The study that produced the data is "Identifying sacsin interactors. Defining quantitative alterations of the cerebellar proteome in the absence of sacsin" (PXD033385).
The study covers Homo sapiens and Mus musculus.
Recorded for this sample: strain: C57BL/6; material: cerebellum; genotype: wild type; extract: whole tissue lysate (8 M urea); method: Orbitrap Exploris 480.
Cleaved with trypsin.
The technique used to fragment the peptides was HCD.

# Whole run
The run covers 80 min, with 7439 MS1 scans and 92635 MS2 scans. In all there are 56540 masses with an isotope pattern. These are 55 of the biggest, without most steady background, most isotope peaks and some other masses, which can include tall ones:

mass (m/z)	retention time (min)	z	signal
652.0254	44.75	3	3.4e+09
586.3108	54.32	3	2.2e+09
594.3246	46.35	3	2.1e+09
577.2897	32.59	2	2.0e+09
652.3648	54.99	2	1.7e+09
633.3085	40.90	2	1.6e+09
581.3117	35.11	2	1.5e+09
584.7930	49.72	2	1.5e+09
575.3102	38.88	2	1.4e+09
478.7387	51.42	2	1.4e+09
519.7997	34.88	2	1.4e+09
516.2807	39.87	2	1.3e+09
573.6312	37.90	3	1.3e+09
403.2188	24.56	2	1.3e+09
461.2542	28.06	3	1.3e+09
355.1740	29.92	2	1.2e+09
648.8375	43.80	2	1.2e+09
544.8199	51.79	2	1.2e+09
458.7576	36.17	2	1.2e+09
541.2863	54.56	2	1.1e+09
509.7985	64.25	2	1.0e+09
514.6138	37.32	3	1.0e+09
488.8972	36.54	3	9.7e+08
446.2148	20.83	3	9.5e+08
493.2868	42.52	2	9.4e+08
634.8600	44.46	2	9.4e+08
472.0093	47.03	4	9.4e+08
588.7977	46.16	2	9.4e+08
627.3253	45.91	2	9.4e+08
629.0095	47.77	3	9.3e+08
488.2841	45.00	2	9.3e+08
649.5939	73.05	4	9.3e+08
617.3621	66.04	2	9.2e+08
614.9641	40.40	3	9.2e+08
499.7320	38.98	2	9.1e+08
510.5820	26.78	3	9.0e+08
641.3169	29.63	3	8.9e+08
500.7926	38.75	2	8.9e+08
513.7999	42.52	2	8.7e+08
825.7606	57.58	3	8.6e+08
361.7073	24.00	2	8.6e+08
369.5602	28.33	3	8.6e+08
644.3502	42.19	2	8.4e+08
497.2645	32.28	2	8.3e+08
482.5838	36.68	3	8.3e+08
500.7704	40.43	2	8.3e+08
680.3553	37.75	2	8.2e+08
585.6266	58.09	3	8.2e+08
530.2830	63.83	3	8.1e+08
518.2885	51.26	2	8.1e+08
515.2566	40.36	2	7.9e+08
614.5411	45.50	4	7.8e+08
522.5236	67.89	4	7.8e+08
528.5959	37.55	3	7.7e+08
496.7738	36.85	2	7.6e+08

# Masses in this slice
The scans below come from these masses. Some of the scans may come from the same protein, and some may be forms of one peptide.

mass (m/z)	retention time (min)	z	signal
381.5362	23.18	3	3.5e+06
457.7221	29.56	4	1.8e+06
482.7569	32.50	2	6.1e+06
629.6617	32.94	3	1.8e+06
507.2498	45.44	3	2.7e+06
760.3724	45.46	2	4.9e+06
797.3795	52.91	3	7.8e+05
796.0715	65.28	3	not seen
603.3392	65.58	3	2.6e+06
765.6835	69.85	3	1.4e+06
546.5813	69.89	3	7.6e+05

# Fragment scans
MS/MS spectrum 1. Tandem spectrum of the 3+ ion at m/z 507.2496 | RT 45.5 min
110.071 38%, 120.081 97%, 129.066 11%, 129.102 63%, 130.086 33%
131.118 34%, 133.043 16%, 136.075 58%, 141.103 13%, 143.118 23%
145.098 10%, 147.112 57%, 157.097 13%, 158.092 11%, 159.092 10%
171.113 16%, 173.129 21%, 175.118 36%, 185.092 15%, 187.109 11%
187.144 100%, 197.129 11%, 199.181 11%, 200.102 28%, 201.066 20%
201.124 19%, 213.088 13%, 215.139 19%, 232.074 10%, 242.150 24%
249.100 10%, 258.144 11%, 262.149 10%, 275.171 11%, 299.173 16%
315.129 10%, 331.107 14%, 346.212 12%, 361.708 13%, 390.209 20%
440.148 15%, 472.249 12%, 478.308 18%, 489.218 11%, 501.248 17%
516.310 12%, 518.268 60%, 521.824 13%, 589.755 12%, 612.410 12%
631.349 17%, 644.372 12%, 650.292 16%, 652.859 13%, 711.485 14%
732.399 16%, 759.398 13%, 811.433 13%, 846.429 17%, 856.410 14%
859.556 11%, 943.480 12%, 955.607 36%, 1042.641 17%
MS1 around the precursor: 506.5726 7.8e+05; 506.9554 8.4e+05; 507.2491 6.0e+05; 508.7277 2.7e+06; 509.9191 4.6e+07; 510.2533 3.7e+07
Annotated peaks: 136.08 is imm(Y) | 158.09 is y1-NH3 | 175.12 is y1 | 200.10 is b2 | 315.13 is b3 | 472.25 is y8^2 | 501.25 is precursor-H2O^3 | 516.31 is y4 | 644.37 is y5 | 759.40 is y6 | 846.43 is y7 | 943.48 is y8
ID: QADYVPSDQDLLR
ID confidence: near certain, 99%
Source protein: Guanine nucleotide-binding protein G(s) subunit alpha isoforms XLas (Gnas, Q6R0H7)

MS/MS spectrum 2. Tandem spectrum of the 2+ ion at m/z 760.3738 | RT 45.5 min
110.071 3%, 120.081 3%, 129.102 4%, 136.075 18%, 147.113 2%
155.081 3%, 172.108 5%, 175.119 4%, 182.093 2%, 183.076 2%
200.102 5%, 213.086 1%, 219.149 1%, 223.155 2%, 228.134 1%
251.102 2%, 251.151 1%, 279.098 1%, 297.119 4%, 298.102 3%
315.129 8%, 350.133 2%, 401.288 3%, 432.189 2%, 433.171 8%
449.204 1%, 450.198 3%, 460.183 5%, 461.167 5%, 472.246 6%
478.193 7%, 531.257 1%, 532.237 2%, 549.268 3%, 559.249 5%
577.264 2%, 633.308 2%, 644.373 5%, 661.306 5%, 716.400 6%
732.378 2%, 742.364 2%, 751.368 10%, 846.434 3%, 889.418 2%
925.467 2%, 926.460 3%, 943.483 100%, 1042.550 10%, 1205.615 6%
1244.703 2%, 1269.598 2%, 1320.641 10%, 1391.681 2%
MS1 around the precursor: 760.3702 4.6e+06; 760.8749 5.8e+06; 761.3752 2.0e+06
Same neutral mass as scan 1, at another charge and at about the same time. The peaks in common include that scan's b2, b3, y1, y5, y7, y8 and y8^2.
Annotated peaks: 136.08 is imm(Y) | 172.11 is a2 | 175.12 is y1 | 182.09 is b2-H2O | 183.08 is b2-NH3 | 200.10 is b2 | 251.10 is DY-CO internal | 279.10 is DY internal | 297.12 is b3-H2O | 298.10 is b3-NH3 | 315.13 is b3 | 350.13 is ADY internal | 401.29 is y3 | 449.20 is ADYV internal | 450.20 is a4 | 460.18 is b4-H2O | 461.17 is b4-NH3 | 472.25 is y8^2 | 478.19 is b4 | 549.27 is a5 | 559.25 is b5-H2O | 577.26 is b5 | 644.37 is y5 | 751.37 is precursor-H2O^2 | 846.43 is y7 | 925.47 is y8-H2O | 926.46 is y8-NH3 | 943.48 is y8 | 1042.55 is y9 | 1205.62 is y10 | 1320.64 is y11 | 1391.68 is y12
ID: QADYVPSDQDLLR
ID confidence: near certain, 99%
Source protein: Guanine nucleotide-binding protein G(s) subunit alpha isoforms XLas (Gnas, Q6R0H7)

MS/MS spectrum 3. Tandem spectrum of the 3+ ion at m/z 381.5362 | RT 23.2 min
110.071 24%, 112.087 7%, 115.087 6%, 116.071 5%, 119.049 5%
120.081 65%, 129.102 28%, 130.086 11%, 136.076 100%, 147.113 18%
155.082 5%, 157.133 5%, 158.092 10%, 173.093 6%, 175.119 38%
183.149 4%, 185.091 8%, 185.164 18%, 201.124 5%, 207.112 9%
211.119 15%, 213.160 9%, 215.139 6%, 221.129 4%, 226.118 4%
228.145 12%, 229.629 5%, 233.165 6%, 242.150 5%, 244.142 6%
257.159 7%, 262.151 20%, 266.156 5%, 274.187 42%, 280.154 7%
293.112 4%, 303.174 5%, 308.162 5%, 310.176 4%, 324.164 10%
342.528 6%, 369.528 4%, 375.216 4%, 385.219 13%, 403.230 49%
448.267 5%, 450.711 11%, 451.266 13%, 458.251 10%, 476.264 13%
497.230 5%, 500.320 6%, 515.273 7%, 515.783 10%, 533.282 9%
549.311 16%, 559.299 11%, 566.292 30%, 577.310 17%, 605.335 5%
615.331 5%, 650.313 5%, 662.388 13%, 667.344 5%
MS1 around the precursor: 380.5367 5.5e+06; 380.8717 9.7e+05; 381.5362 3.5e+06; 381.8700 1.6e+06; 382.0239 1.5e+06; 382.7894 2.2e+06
Annotated peaks: 112.09 is imm(R-NH3) | 120.08 is imm(F) | 136.08 is imm(Y) | 158.09 is y1-NH3 | 175.12 is y1 | 211.12 is b2-NH3 | 228.15 is b2 | 229.63 is b4-H2O^2 | 257.16 is y2-NH3 | 274.19 is y2 | 280.15 is b5-H2O^2 | 293.11 is YE internal | 375.22 is b3 | 385.22 is y3-H2O | 403.23 is y3 | 448.27 is a4 | 458.25 is b4-H2O | 476.26 is b4 | 549.31 is a5 | 559.30 is b5-H2O | 566.29 is y4 | 577.31 is b5 | 650.31 is y5-NH3 | 667.34 is y5
ID: ARFTTYEVR
ID confidence: near certain, 99%
Source protein: Sorting nexin-12 (Snx12, O70493)

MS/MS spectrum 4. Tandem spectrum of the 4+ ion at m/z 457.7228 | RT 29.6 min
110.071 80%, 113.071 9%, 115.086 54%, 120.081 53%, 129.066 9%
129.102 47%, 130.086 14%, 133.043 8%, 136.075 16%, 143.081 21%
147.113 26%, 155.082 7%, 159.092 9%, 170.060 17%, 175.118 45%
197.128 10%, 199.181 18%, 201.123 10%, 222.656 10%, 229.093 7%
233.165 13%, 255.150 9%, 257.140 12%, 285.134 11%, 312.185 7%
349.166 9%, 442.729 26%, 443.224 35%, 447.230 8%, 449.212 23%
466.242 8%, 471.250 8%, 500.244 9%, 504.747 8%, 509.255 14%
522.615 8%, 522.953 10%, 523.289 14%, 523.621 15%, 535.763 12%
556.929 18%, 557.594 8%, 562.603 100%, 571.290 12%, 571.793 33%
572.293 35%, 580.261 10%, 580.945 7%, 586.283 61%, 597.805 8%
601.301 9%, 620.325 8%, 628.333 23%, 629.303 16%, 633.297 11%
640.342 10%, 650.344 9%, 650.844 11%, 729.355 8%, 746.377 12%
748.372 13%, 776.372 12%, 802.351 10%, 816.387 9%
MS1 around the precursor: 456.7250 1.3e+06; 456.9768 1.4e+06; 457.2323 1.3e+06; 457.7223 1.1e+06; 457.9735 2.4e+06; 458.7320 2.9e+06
Annotated peaks: 110.07 is imm(H) | 133.04 is imm(C(cam)) | 175.12 is y1 | 349.17 is y5^2 | 443.22 is b4 | 629.30 is y10^2
ID: QADKQKMMVAHC[+57.0215]PQR
ID confidence: toss-up, 50%
Source protein: Secreted protein (Q3V196), if the peptide is right

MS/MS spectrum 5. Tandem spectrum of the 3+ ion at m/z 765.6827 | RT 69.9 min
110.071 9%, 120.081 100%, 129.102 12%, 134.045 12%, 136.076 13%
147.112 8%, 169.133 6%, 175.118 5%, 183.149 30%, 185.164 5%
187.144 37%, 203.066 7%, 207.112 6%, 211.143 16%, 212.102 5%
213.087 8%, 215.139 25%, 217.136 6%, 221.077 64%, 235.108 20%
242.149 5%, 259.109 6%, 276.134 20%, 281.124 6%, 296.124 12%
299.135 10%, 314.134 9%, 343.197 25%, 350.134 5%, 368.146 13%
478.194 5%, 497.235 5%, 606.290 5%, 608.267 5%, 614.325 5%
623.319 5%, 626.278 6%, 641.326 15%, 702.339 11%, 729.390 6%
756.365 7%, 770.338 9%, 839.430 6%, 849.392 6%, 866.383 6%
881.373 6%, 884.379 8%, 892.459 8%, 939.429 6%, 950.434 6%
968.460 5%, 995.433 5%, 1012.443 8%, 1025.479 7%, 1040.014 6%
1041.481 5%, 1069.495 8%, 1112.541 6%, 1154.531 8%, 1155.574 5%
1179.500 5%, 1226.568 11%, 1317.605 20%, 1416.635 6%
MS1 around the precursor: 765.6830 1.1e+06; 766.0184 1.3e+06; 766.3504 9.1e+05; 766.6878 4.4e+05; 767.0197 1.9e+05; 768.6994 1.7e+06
Annotated peaks: 120.08 is imm(F) | 134.05 is y1 | 187.14 is a2 | 203.07 is y2-H2O | 207.11 is FS-CO internal | 212.10 is NP internal | 213.09 is PD internal | 215.14 is b2 | 221.08 is y2 | 235.11 is FS internal | 242.15 is LQ internal | 276.13 is FQ internal | 281.12 is PSN-H2O internal | 296.12 is PDT-H2O internal | 299.14 is PSN internal | 314.13 is PDT internal | 343.20 is b3 | 350.13 is y3-H2O | 368.15 is y3 | 478.19 is y4-H2O | 497.24 is PSNPT internal | 623.32 is b6-H2O | 626.28 is PSNPTE internal | 641.33 is b6 | 756.37 is y6 | 839.43 is b8 | 968.46 is b9 | 1025.48 is b10 | 1069.50 is y9 | 1112.54 is b11 | 1226.57 is b12
ID: TLQPSNPTEGSNPDTLFQFSD
ID confidence: near certain, 99%
Source protein: Ribosomal protein S6 kinase alpha-5 (Rps6ka5, Q8C050)

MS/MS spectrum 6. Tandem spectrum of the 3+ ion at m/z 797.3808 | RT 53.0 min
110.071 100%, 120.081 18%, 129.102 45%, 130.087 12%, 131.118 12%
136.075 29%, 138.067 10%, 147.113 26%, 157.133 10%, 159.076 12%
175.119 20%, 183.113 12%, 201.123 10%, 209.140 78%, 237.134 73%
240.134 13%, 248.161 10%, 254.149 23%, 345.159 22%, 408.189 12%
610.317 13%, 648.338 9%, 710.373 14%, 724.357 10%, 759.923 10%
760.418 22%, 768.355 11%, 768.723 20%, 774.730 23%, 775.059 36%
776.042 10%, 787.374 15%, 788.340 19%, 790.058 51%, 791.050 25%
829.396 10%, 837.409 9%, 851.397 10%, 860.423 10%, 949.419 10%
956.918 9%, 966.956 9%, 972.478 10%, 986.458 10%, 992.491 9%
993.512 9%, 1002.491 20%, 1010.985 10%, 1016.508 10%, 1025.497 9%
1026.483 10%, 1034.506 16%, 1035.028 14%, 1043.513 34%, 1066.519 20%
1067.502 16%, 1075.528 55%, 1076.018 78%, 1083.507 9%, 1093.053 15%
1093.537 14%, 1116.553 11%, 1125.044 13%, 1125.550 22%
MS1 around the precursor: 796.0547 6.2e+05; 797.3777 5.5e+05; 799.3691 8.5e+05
Annotated peaks: -
ID: not identified

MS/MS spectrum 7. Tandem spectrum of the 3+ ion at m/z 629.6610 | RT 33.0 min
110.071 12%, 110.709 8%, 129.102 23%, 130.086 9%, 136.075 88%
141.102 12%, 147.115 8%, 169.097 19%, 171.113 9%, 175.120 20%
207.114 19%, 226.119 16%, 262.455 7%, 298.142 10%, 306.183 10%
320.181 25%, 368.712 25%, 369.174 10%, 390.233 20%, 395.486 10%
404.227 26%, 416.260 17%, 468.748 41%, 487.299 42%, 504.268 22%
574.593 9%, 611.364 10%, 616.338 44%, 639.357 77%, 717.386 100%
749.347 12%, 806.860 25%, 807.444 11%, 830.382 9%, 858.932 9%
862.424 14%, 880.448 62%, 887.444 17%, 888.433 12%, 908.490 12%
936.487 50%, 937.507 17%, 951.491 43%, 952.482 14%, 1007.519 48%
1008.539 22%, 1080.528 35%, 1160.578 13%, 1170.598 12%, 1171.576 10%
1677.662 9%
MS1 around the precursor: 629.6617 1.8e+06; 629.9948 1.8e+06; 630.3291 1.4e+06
Annotated peaks: 136.08 is imm(Y) | 141.10 is PA-CO internal | 169.10 is PA internal | 171.11 is b2 | 175.12 is y1 | 226.12 is PQ internal | 320.18 is b6^2 | 368.71 is b7^2 | 369.17 is PAEA internal | 404.23 is b8^2 | 416.26 is y3 | 468.75 is b9^2 | 487.30 is y4 | 504.27 is b10^2 | 611.36 is a6 | 616.34 is y5 | 639.36 is b6 | 717.39 is y6 | 807.44 is b8 | 858.93 is y15^2 | 880.45 is y7 | 887.44 is y16^2 | 908.49 is a9 | 936.49 is b9 | 951.49 is y8 | 1007.52 is b10 | 1080.53 is y9 | 1170.60 is b11
ID: LGSRPQPAEAYTEAIQR
ID confidence: near certain, 99%
Source protein: E3 ubiquitin-protein ligase HECTD3 (Hectd3, Q3U487)

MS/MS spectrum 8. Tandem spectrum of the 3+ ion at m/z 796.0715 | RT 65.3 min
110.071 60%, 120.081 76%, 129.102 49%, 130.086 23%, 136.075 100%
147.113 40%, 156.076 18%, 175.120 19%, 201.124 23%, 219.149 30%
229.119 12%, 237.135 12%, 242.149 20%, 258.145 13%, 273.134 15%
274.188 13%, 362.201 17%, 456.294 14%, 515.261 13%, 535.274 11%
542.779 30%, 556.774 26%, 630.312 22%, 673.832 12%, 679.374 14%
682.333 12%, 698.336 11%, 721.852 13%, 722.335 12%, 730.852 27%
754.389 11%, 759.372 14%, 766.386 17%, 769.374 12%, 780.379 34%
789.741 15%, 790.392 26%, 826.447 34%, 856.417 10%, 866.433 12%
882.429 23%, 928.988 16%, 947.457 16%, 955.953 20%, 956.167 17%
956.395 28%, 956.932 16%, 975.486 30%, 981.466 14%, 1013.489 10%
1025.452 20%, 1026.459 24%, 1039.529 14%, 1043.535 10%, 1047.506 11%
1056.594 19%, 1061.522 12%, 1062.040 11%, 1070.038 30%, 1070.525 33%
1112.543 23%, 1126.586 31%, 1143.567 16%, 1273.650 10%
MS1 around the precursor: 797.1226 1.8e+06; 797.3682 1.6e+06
Annotated peaks: 110.07 is imm(H) | 120.08 is imm(F) | 129.10 is y1-H2O | 130.09 is y1-NH3 | 147.11 is y1 | 201.12 is LS internal | 219.15 is a2 | 258.15 is y2-NH3 | 362.20 is y3 | 556.77 is b9^2 | 630.31 is b10^2 | 673.83 is b11^2 | 679.37 is y6 | 721.85 is b12-H2O^2 | 722.34 is b12-NH3^2 | 730.85 is b12^2 | 780.38 is b13^2 | 789.74 is precursor-H2O^3 | 826.45 is y7 | 882.43 is b15^2 | 947.46 is b16-NH3^2 | 955.95 is b16^2 | 975.49 is b8 | 1047.51 is b18-NH3^2 | 1061.52 is y18-NH3^2 | 1070.04 is y18^2 | 1112.54 is b9 | 1126.59 is y10 | 1143.57 is y19^2 | 1273.65 is y11
ID: VFSEIRNEHFSNVFGFLSQK as its M+1 isotope
ID confidence: near certain, 99%
Source protein: Vacuolar protein sorting-associated protein 33B (Vps33b, P59016)

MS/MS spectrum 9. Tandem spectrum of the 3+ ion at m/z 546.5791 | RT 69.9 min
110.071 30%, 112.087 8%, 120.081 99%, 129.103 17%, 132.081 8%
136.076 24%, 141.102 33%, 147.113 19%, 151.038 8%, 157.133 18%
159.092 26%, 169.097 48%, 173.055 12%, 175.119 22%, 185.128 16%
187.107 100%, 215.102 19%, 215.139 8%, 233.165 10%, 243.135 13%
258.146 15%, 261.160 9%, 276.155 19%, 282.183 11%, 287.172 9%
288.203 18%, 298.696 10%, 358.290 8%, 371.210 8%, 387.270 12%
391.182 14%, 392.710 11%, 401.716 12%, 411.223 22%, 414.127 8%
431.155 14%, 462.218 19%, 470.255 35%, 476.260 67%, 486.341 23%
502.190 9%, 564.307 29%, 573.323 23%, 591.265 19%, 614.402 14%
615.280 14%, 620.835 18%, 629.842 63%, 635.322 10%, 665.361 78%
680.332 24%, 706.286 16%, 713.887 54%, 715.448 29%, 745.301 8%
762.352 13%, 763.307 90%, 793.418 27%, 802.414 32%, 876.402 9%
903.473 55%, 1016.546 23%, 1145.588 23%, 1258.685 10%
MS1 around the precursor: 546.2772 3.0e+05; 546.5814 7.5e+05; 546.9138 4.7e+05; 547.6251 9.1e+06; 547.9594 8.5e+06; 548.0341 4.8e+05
Annotated peaks: 120.08 is imm(F) | 129.10 is y1-H2O | 147.11 is y1 | 157.13 is a2 | 159.09 is imm(W) | 185.13 is b2 | 258.15 is y2-H2O | 276.16 is y2 | 371.21 is b3 | 391.18 is y3 | 431.16 is WED internal | 462.22 is y4 | 502.19 is AWED internal | 591.27 is y5 | 615.28 is b5 | 706.29 is y6 | 745.30 is y7-H2O | 762.35 is b6 | 763.31 is y7 | 876.40 is y8
ID: IAWEDFLGDEADEK
ID confidence: very likely, 90%
Source protein: Claudin domain-containing protein 1 (Cldnd1, Q9CQX5)

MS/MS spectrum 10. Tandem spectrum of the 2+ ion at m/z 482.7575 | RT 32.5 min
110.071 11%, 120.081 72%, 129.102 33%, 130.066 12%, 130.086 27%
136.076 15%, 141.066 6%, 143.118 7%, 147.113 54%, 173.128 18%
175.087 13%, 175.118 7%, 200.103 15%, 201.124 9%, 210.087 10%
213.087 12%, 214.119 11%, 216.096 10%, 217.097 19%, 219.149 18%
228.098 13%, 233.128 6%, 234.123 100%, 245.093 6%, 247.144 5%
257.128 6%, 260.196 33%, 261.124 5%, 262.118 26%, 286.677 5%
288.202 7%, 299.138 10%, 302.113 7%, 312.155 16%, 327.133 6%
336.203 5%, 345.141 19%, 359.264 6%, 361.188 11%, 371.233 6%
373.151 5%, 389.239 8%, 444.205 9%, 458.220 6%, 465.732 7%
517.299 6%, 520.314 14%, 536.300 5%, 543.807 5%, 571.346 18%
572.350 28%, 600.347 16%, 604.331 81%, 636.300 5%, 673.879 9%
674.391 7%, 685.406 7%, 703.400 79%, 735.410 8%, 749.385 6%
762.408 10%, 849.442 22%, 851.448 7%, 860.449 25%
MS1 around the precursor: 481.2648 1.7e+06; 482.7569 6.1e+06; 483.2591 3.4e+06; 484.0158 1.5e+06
Annotated peaks: 120.08 is imm(F) | 129.10 is y1-H2O | 130.09 is y1-NH3 | 147.11 is y1 | 216.10 is SQ internal | 219.15 is FV-CO internal | 234.12 is a2 | 245.09 is b2-NH3 | 247.14 is FV internal | 260.20 is y2 | 262.12 is b2 | 327.13 is SQE-H2O internal | 345.14 is SQE internal | 361.19 is b3 | 371.23 is y3-H2O | 389.24 is y3 | 444.21 is VSQE internal | 517.30 is y4 | 604.33 is y5 | 703.40 is y6
ID: NFVSQELK
ID confidence: very likely, 95%
Source protein: Vacuolar protein sorting-associated protein 33B (Vps33b, P59016)

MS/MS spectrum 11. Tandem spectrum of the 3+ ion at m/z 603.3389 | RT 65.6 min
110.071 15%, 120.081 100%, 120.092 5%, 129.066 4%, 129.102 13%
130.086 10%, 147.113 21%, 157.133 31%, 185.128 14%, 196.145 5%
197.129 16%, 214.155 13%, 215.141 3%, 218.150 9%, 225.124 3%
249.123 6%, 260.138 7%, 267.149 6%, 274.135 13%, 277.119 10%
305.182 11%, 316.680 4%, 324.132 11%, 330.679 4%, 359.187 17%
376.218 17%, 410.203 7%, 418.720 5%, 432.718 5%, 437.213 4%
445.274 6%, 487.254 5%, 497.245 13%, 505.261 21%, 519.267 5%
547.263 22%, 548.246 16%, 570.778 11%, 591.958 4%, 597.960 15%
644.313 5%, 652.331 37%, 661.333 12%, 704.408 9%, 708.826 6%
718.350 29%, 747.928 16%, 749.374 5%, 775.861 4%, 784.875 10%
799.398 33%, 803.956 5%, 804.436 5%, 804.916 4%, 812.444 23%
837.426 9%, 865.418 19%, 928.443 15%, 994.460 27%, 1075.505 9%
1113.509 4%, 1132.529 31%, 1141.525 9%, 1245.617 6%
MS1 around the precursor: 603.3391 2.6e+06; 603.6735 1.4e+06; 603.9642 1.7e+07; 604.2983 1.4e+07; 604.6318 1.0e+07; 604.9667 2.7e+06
Annotated peaks: -
ID: no reliable match
Seems to contain ions of: QLADHLGFEFFEASAK, 3+, precursor 603.96. Ions: 147.11 is y1 | 218.15 is y2 | 305.18 is y3 | 376.22 is y4 | 505.26 is y5 | 652.33 is y6 | 799.40 is y7 | 928.44 is y8 | 1075.51 is y9 | 1132.53 is y10 | 1245.62 is y11

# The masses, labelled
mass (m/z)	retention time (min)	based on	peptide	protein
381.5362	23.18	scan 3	ARFTTYEVR	Snx12
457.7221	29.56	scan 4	QADKQKMMVAHC[+57.0215]PQR (uncertain)	Secreted protein (Q3V196), if the peptide is right
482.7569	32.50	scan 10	NFVSQELK	Vps33b
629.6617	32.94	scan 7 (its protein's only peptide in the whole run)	LGSRPQPAEAYTEAIQR	Hectd3 (rests on one peptide)
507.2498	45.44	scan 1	QADYVPSDQDLLR	Gnas
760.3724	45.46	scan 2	QADYVPSDQDLLR	Gnas
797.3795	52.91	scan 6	unlabelled	-
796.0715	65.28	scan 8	VFSEIRNEHFSNVFGFLSQK as its M+1 isotope	Vps33b
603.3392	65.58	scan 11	unlabelled	-
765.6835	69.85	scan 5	TLQPSNPTEGSNPDTLFQFSD	Rps6ka5
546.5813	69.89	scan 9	IAWEDFLGDEADEK	Cldnd1

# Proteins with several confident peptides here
- Scans 8 and 10: 2 peptides of Vacuolar protein sorting-associated protein 33B (Vps33b, P59016). These scans cover residues 285-304 and 325-332 of its 617 residues.